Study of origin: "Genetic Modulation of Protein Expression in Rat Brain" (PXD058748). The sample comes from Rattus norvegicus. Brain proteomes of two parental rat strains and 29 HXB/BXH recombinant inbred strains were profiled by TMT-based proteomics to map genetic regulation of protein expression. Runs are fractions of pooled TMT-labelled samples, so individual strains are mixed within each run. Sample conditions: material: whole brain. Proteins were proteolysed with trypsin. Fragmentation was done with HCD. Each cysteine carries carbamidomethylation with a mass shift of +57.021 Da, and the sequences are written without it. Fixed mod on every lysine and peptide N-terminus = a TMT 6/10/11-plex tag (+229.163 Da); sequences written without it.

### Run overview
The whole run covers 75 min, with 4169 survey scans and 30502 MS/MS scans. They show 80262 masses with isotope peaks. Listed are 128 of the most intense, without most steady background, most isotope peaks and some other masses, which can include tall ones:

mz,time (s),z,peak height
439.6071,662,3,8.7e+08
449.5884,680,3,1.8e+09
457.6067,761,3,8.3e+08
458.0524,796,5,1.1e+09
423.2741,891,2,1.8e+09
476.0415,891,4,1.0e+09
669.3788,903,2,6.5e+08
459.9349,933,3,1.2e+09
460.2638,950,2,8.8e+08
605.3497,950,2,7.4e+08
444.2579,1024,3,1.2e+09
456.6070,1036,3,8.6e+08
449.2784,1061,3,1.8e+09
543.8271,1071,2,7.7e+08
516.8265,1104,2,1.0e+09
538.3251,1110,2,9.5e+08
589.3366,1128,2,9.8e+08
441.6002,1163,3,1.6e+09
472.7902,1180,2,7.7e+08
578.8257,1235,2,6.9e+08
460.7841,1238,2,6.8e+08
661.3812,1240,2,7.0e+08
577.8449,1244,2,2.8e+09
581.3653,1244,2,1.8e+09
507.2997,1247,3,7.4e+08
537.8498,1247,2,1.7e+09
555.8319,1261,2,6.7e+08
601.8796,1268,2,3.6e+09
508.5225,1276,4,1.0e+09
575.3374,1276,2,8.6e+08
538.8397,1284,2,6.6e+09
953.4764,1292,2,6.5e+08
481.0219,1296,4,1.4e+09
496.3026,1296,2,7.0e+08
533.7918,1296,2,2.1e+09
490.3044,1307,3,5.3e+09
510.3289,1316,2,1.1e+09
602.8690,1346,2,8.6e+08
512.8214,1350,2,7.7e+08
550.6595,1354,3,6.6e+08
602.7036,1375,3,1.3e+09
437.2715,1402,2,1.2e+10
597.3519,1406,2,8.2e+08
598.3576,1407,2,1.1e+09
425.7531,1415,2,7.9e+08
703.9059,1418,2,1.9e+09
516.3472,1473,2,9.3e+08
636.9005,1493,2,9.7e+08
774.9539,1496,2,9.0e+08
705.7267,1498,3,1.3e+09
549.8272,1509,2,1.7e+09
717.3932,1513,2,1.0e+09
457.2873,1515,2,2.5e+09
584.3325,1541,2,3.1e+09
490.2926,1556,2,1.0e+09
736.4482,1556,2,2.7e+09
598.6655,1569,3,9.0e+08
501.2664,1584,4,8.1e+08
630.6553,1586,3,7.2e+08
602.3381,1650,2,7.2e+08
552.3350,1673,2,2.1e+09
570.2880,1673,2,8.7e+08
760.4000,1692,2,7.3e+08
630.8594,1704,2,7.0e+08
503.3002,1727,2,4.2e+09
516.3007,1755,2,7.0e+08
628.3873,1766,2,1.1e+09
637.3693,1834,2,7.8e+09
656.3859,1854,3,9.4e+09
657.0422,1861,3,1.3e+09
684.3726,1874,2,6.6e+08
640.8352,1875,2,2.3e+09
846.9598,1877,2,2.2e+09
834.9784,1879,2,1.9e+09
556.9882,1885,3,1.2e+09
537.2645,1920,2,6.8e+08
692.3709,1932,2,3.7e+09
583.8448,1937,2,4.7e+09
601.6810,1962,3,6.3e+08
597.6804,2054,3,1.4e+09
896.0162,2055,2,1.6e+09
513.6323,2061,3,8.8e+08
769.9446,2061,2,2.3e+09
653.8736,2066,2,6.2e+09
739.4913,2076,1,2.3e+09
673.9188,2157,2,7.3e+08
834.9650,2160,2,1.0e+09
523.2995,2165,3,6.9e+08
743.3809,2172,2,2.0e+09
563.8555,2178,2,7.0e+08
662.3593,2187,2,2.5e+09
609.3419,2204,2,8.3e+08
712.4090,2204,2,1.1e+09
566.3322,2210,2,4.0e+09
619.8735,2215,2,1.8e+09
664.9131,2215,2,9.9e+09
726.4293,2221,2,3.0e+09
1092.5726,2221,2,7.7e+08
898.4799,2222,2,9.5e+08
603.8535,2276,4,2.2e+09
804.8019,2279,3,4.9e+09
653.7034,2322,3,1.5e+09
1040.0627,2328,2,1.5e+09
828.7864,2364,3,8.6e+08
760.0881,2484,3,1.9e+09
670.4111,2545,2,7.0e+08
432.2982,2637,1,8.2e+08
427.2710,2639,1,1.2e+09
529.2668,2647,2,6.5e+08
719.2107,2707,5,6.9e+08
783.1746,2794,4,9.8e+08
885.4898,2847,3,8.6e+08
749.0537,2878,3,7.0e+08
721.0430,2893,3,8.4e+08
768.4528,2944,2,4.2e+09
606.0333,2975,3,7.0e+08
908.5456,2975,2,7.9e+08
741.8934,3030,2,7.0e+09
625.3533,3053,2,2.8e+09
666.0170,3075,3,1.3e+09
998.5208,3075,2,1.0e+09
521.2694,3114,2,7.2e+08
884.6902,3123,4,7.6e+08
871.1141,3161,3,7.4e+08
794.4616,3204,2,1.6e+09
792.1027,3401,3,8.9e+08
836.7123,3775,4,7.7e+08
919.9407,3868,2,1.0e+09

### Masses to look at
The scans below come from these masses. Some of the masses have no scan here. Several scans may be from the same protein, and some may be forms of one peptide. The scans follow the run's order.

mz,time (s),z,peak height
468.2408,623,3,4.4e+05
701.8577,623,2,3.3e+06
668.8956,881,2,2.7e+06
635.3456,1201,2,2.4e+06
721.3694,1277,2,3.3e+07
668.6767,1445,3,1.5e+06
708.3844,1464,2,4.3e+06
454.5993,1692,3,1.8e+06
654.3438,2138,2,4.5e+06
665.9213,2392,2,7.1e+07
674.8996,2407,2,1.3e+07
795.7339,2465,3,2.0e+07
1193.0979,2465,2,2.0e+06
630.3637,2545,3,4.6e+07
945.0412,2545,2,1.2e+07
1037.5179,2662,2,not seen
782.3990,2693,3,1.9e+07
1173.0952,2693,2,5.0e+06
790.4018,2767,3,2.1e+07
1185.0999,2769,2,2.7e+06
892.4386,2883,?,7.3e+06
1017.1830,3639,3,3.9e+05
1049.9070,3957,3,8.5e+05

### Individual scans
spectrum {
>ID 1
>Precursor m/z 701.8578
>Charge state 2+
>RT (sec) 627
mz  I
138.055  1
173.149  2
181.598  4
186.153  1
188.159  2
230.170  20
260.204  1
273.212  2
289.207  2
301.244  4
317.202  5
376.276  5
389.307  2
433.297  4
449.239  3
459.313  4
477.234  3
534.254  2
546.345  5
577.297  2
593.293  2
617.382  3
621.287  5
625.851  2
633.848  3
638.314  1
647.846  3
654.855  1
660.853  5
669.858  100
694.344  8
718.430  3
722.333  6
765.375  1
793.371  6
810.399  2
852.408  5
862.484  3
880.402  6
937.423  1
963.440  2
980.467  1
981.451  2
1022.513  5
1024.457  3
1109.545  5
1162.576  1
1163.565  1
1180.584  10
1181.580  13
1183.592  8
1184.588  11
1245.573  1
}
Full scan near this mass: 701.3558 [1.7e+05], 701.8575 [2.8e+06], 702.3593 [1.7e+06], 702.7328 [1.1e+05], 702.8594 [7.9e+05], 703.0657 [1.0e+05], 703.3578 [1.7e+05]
Peak assignments:
376.276: y1
317.202: b1
477.234: b2
534.254: b3
621.287: b4
722.333: b5
793.371: b6
880.402: b7
459.313: y2-CH4SO
546.345: y3-CH4SO
617.382: y4-CH4SO
718.430: y5-CH4SO
862.484: y7-CH4SO
1022.513: y8-CH4SO
963.440: b8-CH4SO
289.207: a1
449.239: a2
593.293: a4
694.344: a5
765.375: a6
852.408: a7
669.858: prec-CH4SO²⁺
230.170: intact tag
Candidate: SCGSTASM[+15.9949]K
Posterior probability: 90%
From: Rho GTPase activating protein 32 (Arhgap32, A0ABK0LN08)

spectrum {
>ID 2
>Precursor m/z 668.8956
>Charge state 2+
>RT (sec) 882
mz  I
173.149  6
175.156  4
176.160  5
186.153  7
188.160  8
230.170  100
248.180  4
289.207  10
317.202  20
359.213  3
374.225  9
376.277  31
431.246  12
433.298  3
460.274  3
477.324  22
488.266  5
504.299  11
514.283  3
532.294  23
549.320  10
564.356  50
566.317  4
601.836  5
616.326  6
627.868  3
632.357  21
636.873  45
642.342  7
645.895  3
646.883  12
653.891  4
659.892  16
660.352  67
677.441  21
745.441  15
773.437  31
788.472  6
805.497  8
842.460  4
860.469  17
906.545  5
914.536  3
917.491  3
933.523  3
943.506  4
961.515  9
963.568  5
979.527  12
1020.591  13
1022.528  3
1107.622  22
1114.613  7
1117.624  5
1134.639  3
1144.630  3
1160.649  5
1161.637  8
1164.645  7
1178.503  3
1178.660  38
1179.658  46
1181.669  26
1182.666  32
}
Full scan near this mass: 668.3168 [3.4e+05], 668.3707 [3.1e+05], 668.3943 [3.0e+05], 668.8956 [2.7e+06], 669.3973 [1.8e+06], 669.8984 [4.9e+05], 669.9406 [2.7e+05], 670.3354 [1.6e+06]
Peak assignments:
376.277: y1
477.324: y2
564.356: y3
677.441: y4
805.497: y5
906.545: y6
963.568: y7
1020.591: y8
317.202: b1
374.225: b2
431.246: b3
532.294: b4
660.352: b5
773.437: b6
860.469: b7
961.515: b8
788.472: y5-NH3
514.283: b4-H2O
642.342: b5-H2O
842.460: b7-H2O
943.506: b8-H2O
289.207: a1
504.299: a4
632.357: a5
745.441: a6
933.523: a8
659.892: prec-H2O²⁺
230.170: intact tag
Candidate: SGGTQISTK
Posterior probability: 99%
From: FAT atypical cadherin 1 (Fat1, A0A8I6AQL3)

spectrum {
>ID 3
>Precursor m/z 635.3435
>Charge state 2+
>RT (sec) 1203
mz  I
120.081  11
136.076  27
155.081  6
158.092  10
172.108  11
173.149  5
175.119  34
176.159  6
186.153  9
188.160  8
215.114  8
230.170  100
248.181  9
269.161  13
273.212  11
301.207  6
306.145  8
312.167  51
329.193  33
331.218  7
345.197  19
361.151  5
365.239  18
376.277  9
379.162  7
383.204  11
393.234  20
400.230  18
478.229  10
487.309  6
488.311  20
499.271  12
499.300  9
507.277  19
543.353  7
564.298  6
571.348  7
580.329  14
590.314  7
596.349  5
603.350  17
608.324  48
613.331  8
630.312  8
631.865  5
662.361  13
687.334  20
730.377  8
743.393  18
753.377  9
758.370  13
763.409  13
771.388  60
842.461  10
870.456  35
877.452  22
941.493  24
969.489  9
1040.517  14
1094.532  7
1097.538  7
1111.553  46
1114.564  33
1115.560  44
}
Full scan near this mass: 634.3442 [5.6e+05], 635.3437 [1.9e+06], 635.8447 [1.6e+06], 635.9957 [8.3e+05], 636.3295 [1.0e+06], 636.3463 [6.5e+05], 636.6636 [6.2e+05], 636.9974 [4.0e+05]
Peak assignments:
175.119: y1
329.193: y3
400.230: y4
499.300: y5
662.361: y6
763.409: y7
877.452: y8
393.234: b1
507.277: b2
608.324: b3
771.388: b4
870.456: b5
941.493: b6
158.092: y1-NH3
215.114: y2-NH3
312.167: y3-NH3
383.204: y4-NH3
590.314: b3-H2O
753.377: b4-H2O
365.239: a1
580.329: a3
743.393: a4
842.461: a5
155.081: int PG
361.151: int NTY-H2O
379.162: int NTY
478.229: int NTYV
136.076: imm. Y
230.170: intact tag
Candidate: YNTYVAPGR
Posterior probability: 99%
From: Rho GTPase activating protein 32 (Arhgap32, A0ABK0LN08)

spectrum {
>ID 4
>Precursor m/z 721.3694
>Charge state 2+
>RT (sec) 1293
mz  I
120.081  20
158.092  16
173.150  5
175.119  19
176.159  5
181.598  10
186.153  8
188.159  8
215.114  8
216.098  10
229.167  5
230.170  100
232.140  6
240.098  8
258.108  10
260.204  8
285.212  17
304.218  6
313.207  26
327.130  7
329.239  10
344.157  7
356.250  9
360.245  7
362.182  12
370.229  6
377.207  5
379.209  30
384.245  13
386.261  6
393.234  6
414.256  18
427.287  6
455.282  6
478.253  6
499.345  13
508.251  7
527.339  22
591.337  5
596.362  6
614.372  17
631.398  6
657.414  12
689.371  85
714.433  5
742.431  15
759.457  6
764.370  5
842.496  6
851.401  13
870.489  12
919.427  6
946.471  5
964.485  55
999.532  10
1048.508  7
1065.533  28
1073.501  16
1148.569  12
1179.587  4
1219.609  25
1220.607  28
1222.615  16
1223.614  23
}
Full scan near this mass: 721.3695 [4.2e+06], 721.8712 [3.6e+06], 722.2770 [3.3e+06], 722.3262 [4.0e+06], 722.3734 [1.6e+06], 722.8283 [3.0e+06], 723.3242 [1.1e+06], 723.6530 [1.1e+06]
Peak assignments:
175.119: y1
232.140: y2
379.209: y3
508.251: y4
764.370: y6
851.401: y7
964.485: y8
1065.533: y9
377.207: b1
478.253: b2
591.337: b3
158.092: y1-NH3
215.114: y2-NH3
362.182: y3-NH3
946.471: y8-H2O
1048.508: y9-NH3
414.256: b2-CH4SO
527.339: b3-CH4SO
614.372: b4-CH4SO
742.431: b5-CH4SO
870.489: b6-CH4SO
999.532: b7-CH4SO
689.371: prec-CH4SO²⁺
344.157: int SQQ
120.081: imm. F
230.170: intact tag
Candidate: M[+15.9949]TISQQEFGR
Posterior probability: 99%
From: 26S proteasome non-ATPase regulatory subunit 4 (Psmd4, A6K2U1)

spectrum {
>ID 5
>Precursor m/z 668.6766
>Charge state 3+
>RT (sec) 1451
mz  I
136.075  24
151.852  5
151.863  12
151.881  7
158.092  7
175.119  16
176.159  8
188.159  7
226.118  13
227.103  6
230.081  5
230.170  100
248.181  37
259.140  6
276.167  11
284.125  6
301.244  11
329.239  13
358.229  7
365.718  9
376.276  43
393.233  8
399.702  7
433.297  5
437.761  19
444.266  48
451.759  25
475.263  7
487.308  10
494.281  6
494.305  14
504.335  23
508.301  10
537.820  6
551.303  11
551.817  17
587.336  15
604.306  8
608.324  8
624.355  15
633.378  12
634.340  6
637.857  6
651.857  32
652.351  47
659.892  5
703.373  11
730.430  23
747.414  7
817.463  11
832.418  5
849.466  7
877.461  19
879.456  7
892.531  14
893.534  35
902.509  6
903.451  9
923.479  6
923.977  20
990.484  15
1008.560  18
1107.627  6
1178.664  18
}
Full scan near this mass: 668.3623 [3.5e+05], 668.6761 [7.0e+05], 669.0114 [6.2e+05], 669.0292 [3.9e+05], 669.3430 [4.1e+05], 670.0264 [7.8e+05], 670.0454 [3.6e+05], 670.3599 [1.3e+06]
Peak assignments:
376.276: y1
504.335: y2
633.378: y3
730.430: y4
365.718: y4²⁺
817.463: y5
393.233: b1
494.281: b2
551.303: b3
652.351: b4
877.461: b6
487.308: y2-NH3
634.340: b4-H2O
624.355: a4
849.466: a6
136.075: imm. Y
230.170: intact tag
Candidate: YTGTPQYM[+15.9949]SPEQK
Posterior probability: 99%
From: Interferon-induced, double-stranded RNA-activated protein kinase (Eif2ak2, Q63184)

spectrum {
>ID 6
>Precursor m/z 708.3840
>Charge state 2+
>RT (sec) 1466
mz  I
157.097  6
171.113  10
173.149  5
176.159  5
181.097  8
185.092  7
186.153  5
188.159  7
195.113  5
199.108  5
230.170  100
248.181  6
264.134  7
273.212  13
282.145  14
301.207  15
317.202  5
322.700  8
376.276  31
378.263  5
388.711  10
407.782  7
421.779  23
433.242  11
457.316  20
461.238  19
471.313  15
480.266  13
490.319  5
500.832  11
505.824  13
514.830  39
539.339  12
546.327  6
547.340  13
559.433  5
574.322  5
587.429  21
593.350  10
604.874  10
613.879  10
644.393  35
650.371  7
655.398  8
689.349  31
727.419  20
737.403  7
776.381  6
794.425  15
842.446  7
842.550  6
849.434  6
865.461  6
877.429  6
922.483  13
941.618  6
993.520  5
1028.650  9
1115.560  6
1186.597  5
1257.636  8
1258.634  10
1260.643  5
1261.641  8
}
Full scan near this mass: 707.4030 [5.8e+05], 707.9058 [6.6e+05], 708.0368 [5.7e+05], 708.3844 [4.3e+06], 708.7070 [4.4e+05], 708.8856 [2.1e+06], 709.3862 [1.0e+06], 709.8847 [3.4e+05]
Peak assignments:
376.276: y1
539.339: y2
727.419: y4
842.446: y5
1115.560: y7
301.207: b1
461.238: b2
574.322: b3
689.349: b4
776.381: b5
877.429: b6
273.212: a1
433.242: a2
546.327: a3
849.434: a6
230.170: intact tag
Candidate: ACLDSTYK
Posterior probability: 99%
From: Protein unc-13 homolog C (Unc13c, Q62770)
Apparently also in the isolation window: SYLGSGAGAAGGGGADPGNK, charge 3, m/z 708.04; its peaks: b2 480.266, y2 490.319, y3 547.340, b3 593.350, y4 644.393, b4 650.371, b5 737.403, b6 794.425, b7 865.461, b8 922.483, b9 993.520, y13 1257.636

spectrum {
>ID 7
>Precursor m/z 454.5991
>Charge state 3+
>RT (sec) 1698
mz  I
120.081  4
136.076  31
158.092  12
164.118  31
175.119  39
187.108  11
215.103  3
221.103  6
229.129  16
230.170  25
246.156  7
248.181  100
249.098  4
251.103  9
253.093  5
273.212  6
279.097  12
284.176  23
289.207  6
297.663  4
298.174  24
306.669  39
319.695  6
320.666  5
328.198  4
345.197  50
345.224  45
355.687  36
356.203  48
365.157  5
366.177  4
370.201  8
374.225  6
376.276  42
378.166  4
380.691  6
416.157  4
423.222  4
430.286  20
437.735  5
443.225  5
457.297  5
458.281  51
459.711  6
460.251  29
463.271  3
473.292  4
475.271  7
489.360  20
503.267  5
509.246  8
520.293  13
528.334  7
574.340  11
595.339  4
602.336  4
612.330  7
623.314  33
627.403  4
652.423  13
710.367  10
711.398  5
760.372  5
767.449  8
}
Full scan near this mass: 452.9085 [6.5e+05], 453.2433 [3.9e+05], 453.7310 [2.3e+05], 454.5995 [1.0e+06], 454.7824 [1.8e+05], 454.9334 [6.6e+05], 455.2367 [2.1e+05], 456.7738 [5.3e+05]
Peak assignments:
376.276: y1
489.360: y2
652.423: y3
767.449: y4
345.197: b1
458.281: b2
595.339: b3
298.174: b3²⁺
710.367: b4
355.687: b4²⁺
430.286: a2
366.177: int IHD
416.157: int HDY
136.076: imm. Y
230.170: intact tag
Candidate: DIHDYIK
Posterior probability: 99%
From: Protein unc-13 homolog C (Unc13c, Q62770)

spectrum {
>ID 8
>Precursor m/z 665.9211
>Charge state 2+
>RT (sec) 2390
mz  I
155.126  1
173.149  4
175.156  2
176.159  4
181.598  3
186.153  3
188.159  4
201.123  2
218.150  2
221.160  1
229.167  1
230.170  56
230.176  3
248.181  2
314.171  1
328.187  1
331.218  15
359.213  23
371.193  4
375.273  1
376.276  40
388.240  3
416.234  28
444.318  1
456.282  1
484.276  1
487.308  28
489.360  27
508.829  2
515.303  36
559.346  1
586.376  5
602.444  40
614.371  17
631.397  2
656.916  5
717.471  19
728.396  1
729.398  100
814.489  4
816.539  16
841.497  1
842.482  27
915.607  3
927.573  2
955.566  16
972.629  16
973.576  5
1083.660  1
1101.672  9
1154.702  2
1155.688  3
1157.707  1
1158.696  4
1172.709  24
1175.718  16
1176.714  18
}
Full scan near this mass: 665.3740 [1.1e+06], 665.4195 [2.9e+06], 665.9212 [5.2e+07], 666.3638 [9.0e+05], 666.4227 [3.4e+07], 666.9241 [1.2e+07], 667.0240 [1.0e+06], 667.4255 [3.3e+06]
Peak assignments:
376.276: y1
489.360: y2
602.444: y3
717.471: y4
816.539: y5
915.607: y6
972.629: y7
359.213: b1
416.234: b2
515.303: b3
614.371: b4
729.398: b5
842.482: b6
955.566: b7
331.218: a1
388.240: a2
487.308: a3
586.376: a4
814.489: a6
927.573: a7
656.916: prec-H2O²⁺
314.171: int VVD
328.187: int VDI
371.193: int GVVD
230.170: intact tag
Candidate: EGVVDILK
Posterior probability: 99%
From: Tyrosine-protein phosphatase non-receptor type 5 (Ptpn5, P35234)

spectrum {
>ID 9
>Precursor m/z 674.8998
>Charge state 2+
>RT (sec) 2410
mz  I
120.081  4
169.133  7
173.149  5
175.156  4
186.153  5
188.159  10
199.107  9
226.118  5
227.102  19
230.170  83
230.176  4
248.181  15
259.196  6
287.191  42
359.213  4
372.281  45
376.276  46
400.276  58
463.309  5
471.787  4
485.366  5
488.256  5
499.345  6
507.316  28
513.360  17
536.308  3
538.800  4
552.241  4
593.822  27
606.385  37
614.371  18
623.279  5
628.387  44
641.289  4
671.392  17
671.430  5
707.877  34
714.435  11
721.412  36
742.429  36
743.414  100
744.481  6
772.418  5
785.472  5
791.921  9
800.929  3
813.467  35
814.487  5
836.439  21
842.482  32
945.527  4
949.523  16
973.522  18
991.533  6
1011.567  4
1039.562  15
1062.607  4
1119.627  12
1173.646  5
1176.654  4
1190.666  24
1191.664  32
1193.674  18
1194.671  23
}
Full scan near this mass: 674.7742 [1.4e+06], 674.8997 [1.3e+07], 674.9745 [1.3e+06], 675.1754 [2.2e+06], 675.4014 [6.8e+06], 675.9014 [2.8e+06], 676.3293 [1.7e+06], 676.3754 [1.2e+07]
Peak assignments:
376.276: y1
507.316: y2
606.385: y3
721.412: y4
836.439: y5
949.523: y6
1062.607: y7
287.191: b1
400.276: b2
513.360: b3
628.387: b4
743.414: b5
842.482: b6
973.522: b7
259.196: a1
372.281: a2
485.366: a3
814.487: a6
945.527: a7
230.170: intact tag
Candidate: GIIDDVMK
Posterior probability: 99%
From: Centrosomal protein of 76 kDa (Cep76, A6IXV7)

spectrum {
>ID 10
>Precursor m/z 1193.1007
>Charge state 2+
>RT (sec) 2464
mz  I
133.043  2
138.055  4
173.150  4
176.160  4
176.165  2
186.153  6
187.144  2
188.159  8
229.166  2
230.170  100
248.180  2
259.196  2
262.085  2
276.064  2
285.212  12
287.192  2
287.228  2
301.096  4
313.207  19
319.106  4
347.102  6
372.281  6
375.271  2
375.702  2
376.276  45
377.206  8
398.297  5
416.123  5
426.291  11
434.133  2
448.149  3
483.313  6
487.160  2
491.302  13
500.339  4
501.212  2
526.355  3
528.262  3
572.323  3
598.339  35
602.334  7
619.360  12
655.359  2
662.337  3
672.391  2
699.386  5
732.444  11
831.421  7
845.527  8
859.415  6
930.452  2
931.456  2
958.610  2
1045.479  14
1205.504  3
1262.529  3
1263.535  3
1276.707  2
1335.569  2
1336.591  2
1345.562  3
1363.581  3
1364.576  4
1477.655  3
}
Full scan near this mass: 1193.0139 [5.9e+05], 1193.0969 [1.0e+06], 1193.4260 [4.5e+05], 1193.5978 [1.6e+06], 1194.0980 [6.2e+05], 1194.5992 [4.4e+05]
Peak assignments:
376.276: y1
491.302: y2
619.360: y3
732.444: y4
845.527: y5
958.610: y6
1276.707: y9
377.206: b1
662.337: b4
602.334: y3-NH3
426.291: b2-CH4SO
483.313: b3-CH4SO
598.339: b4-CH4SO
699.386: b5-CH4SO
859.415: b6-CH4SO
930.452: b7-CH4SO
1045.479: b8-CH4SO
1205.504: b9-CH4SO
1262.529: b10-CH4SO
1363.581: b11-CH4SO
301.096: int CGT-H2O
319.106: int CGT
347.102: int CAD
434.133: int GDTC
448.149: int DTCA
133.043: imm. C(cam)
230.170: intact tag
931.456: b7-CH4SO iso1
1263.535: b10-CH4SO iso1
1364.576: b11-CH4SO iso1
Candidate: M[+15.9949]LGDTCADCGTILLQDK
Posterior probability: 99%
From: Mammary tumor virus receptor 2, isoform CRA_a (Znrd2, A6HZ96)

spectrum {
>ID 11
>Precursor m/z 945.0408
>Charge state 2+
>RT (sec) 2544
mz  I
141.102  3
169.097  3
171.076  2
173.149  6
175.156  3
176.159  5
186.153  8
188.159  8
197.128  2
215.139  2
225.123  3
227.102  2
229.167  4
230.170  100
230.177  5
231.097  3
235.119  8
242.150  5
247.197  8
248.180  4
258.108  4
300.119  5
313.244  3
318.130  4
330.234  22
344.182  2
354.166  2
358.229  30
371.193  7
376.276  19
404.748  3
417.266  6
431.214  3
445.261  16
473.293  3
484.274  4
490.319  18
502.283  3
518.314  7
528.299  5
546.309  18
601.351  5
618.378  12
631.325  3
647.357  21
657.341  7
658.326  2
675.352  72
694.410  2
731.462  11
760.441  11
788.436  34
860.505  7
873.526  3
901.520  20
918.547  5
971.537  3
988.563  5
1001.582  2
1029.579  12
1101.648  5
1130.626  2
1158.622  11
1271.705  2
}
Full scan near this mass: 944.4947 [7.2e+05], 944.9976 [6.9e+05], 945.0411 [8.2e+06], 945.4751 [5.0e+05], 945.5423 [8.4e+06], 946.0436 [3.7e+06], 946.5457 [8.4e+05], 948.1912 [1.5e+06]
Peak assignments:
376.276: y1
490.319: y2
618.378: y3
731.462: y4
860.505: y5
988.563: y6
1101.648: y7
358.229: b1
445.261: b2
546.309: b3
675.352: b4
788.436: b5
901.520: b6
1029.579: b7
1158.622: b8
1271.705: b9
473.293: y2-NH3
601.351: y3-NH3
971.537: y6-NH3
528.299: b3-H2O
657.341: b4-H2O
658.326: b4-NH3
330.234: a1
417.266: a2
518.314: a3
647.357: a4
760.441: a5
873.526: a6
1001.582: a7
1130.626: a8
231.097: int TE
242.150: int LQ
258.108: int QE
300.119: int STE-H2O
318.130: int STE
344.182: int TEI
371.193: int LQE
431.214: int STEI
484.274: int EILQ
230.170: intact tag
Candidate: QSTEILQELQNK
Posterior probability: 99%
From: Endophilin-A3 (Sh3gl3, O35180)

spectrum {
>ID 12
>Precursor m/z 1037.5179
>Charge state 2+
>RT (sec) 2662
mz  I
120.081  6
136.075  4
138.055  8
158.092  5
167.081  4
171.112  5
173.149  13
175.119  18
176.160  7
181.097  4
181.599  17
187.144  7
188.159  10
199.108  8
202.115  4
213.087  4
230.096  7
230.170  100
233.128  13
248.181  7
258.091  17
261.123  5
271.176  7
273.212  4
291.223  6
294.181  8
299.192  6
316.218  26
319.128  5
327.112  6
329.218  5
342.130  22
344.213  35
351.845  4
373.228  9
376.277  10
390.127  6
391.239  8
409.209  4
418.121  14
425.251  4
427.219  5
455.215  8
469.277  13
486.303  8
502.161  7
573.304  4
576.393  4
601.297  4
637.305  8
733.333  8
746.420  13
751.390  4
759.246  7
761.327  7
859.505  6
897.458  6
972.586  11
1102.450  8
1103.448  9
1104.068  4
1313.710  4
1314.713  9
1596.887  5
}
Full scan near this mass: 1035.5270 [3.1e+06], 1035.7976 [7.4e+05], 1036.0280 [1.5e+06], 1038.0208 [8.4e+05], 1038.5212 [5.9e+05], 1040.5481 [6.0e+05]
Peak assignments:
175.119: y1
486.303: y4
746.420: y6
859.505: y7
972.586: y8
1313.710: y11
344.213: b1
601.297: b3
761.327: b4
1102.450: b7
158.092: y1-NH3
271.176: y2-NH3
469.277: y4-NH3
316.218: a1
573.304: a3
733.333: a4
342.130: int PED
418.121: int PCC
455.215: int PEDI
502.161: int CPED
759.246: int PCCPED
136.075: imm. Y
230.170: intact tag
1103.448: b7 iso1
Candidate: NPCCPEDILPYPTIR
Posterior probability: 99%
From: Rho GTPase activating protein 32 (Arhgap32, A0ABK0LN08)

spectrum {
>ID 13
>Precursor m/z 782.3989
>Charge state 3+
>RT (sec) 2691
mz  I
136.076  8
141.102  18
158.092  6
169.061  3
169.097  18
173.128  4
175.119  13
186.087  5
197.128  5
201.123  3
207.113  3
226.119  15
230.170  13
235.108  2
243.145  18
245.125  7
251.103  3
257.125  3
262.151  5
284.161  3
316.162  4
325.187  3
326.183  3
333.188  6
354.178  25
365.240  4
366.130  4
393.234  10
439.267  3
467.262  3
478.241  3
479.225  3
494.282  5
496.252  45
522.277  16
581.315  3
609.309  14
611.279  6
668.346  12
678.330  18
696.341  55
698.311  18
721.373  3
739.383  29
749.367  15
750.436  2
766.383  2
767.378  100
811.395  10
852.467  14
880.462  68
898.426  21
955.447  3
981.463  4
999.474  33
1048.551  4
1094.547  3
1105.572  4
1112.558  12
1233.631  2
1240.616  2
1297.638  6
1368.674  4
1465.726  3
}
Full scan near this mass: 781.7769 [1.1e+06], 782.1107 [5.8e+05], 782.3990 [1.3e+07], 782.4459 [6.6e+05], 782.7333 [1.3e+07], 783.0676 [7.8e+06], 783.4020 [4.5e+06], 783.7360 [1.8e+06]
Peak assignments:
175.119: y1
262.151: y2
333.188: y3
496.252: y4
611.279: y5
698.311: y6
811.395: y7
898.426: y8
999.474: y9
1112.558: y10
1240.616: y11
1297.638: y12
1368.674: y13
1465.726: y14
393.234: b1
522.277: b2
609.309: b3
696.341: b4
767.378: b5
880.462: b6
1048.551: b8
1105.572: b9
1233.631: b10
158.092: y1-NH3
245.125: y2-NH3
316.162: y3-NH3
478.241: y4-H2O
479.225: y4-NH3
981.463: y9-H2O
1094.547: y10-H2O
678.330: b4-H2O
749.367: b5-H2O
365.240: a1
494.282: a2
581.315: a3
668.346: a4
739.383: a5
852.467: a6
141.102: int PA-CO
169.097: int PA
173.128: int SL-CO
186.087: int GQ
201.123: int SL
207.113: int YA-CO
226.119: int PAG
235.108: int YA
257.125: int AGQ
354.178: int PAGQ
366.130: int SDY
467.262: int PAGQL
136.076: imm. Y
230.170: intact tag
Candidate: YESSALPAGQLTSLSDYASR
Posterior probability: 99%
From: Heat shock protein 75 kDa, mitochondrial (Trap1, Q5XHZ0)

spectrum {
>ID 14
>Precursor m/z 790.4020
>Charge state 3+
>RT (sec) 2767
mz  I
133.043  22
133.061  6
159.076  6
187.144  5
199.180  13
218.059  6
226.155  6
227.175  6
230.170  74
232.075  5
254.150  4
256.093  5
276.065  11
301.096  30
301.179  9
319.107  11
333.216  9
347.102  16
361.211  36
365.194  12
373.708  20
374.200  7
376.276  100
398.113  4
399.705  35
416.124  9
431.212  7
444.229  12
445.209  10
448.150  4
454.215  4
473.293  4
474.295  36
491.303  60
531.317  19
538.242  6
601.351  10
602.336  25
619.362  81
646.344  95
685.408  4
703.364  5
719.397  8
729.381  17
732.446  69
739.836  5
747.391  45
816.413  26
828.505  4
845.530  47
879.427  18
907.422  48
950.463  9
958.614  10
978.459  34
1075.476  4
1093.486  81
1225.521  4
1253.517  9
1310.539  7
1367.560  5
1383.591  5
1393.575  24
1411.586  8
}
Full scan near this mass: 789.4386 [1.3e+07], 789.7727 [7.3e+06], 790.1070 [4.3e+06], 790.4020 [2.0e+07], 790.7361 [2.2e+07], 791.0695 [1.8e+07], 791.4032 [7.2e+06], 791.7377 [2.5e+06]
Compared with scan 10, the neutral mass is about 16.00 Da lighter. Recurring here: that scan's y1, y2, y3, y4, y5 and y6. Moved by the same mass: scan 10's b1 to 361.211, b4 to 646.344.
Peak assignments:
376.276: y1
491.303: y2
619.362: y3
732.446: y4
845.530: y5
958.614: y6
361.211: b1
474.295: b2
531.317: b3
646.344: b4
747.391: b5
907.422: b6
978.459: b7
1093.486: b8
1253.517: b9
1310.539: b10
1411.586: b11
473.293: y2-H2O
601.351: y3-H2O
602.336: y3-NH3
301.179: y3-H2O²⁺
828.505: y5-NH3
729.381: b5-H2O
1075.476: b8-H2O
1393.575: b11-H2O
333.216: a1
719.397: a5
879.427: a6
950.463: a7
1225.521: a9
1383.591: a11
159.076: int GT
199.180: int IL-CO
218.059: int CG
227.175: int IL
232.075: int CA
276.065: int DC
301.096: int CGT-H2O
319.107: int CGT
347.102: int CAD
448.150: int DTCA
133.043: imm. C(cam)
230.170: intact tag
Candidate: MLGDTCADCGTILLQDK
Posterior probability: 99%
From: Mammary tumor virus receptor 2, isoform CRA_a (Znrd2, A6HZ96)

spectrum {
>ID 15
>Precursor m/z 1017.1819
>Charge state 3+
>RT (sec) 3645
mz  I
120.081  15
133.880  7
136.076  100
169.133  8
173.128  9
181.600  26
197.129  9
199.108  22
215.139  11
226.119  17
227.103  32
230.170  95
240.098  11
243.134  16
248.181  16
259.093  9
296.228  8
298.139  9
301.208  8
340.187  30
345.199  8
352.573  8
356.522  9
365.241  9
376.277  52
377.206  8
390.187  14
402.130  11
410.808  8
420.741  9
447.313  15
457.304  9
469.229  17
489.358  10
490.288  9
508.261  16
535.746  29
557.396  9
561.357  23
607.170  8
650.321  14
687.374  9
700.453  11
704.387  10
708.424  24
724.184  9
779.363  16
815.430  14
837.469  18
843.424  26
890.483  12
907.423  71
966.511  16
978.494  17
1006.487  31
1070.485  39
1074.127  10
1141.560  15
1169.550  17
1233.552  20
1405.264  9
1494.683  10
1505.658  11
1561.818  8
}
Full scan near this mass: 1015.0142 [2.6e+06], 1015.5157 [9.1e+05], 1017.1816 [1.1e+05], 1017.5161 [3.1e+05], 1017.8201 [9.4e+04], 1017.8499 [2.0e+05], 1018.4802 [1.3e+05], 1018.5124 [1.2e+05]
Peak assignments:
376.277: y1
447.313: y2
561.357: y3
708.424: y4
837.469: y5
966.511: y6
377.206: b1
490.288: b2
650.321: b3
779.363: b4
907.423: b5
1070.485: b6
1233.552: b7
843.424: b5-CH4SO
1006.487: b6-CH4SO
1169.550: b7-CH4SO
298.139: int APE
340.187: int PEL
469.229: int PELE
120.081: imm. F
136.076: imm. Y
230.170: intact tag
Candidate: M[+15.9949]LCEQYYLVAPELEVEEFNAK
Posterior probability: 99%
From: Protein-serine/threonine kinase (Pdk3, A6IPZ9)

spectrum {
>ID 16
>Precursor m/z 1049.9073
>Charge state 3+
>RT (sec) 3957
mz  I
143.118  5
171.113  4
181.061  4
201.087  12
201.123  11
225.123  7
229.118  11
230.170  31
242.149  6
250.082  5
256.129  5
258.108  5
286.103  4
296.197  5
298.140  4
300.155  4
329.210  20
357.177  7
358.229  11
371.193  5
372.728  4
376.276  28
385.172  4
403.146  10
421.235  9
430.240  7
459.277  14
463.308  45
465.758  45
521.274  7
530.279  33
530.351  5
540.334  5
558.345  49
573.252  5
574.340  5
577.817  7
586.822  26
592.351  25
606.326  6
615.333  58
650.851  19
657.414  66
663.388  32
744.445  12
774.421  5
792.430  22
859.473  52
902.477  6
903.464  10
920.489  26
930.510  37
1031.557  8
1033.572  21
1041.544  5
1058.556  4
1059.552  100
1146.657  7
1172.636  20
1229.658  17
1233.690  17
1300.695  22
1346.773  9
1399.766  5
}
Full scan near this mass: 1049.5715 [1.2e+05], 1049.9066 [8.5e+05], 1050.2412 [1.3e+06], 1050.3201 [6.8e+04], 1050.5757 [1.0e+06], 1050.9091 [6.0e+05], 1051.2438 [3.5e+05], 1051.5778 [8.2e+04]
Peak assignments:
376.276: y1
463.308: y2
592.351: y3
663.388: y4
792.430: y5
920.489: y6
1033.572: y7
1146.657: y8
1233.690: y9
1346.773: y10
358.229: b1
459.277: b2
558.345: b3
657.414: b4
744.445: b5
859.473: b6
930.510: b7
1059.552: b8
1172.636: b9
1229.658: b10
1300.695: b11
1399.766: b12
574.340: y3-H2O
774.421: y5-H2O
902.477: y6-H2O
903.464: y6-NH3
540.334: b3-H2O
1041.544: b8-H2O
530.351: a3
1031.557: a8
143.118: int LG-CO
171.113: int LG
201.087: int AE
201.123: int TV
229.118: int VE
242.149: int LQ
258.108: int QE
300.155: int ELG
357.177: int GAVE
371.193: int LQE
403.146: int SDAE
230.170: intact tag
Candidate: QTVVSDAELGAVESSVISLLQEAESK
Posterior probability: 99%
From: WD repeat domain 11 (Wdr11, A0A8I6ACB1)

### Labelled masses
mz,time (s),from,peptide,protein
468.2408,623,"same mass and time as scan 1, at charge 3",SCGSTASM[+15.9949]K,Arhgap32
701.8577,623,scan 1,SCGSTASM[+15.9949]K,Arhgap32
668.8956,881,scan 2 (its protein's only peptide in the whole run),SGGTQISTK,Fat1 (rests on one peptide)
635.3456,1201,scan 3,YNTYVAPGR,Arhgap32
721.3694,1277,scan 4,M[+15.9949]TISQQEFGR,Psmd4
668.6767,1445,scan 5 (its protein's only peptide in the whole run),YTGTPQYM[+15.9949]SPEQK,Eif2ak2 (rests on one peptide)
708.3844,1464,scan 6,ACLDSTYK,Unc13c
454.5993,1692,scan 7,DIHDYIK,Unc13c
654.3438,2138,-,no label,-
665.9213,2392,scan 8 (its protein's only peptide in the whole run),EGVVDILK,Ptpn5 (rests on one peptide)
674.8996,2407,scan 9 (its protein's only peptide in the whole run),GIIDDVMK,Cep76 (rests on one peptide)
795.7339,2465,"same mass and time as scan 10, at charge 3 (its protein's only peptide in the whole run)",M[+15.9949]LGDTCADCGTILLQDK,Znrd2 (rests on one peptide)
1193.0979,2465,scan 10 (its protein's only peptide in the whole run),M[+15.9949]LGDTCADCGTILLQDK,Znrd2 (rests on one peptide)
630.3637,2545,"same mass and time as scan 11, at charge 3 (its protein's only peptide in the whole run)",QSTEILQELQNK,Sh3gl3 (rests on one peptide)
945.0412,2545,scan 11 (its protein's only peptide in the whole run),QSTEILQELQNK,Sh3gl3 (rests on one peptide)
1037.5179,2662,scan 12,NPCCPEDILPYPTIR,Arhgap32
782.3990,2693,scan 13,YESSALPAGQLTSLSDYASR,Trap1
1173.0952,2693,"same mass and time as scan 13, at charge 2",YESSALPAGQLTSLSDYASR,Trap1
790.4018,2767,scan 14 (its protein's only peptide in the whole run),MLGDTCADCGTILLQDK,Znrd2 (rests on one peptide)
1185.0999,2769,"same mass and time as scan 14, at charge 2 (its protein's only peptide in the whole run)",MLGDTCADCGTILLQDK,Znrd2 (rests on one peptide)
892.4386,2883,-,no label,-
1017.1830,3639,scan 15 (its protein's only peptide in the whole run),M[+15.9949]LCEQYYLVAPELEVEEFNAK,Pdk3 (rests on one peptide)
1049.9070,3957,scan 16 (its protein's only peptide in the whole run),QTVVSDAELGAVESSVISLLQEAESK,Wdr11 (rests on one peptide)

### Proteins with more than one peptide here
- Scans 1, 3 and 12: 3 peptides of Rho GTPase activating protein 32 (Arhgap32, A0ABK0LN08). These scans cover residues 103-111, 1560-1568 and 1593-1607 of its 2112 residues.
- Scans 6 and 7: 2 peptides of Protein unc-13 homolog C (Unc13c, Q62770). These scans cover residues 301-307 and 1538-1545 of its 2204 residues.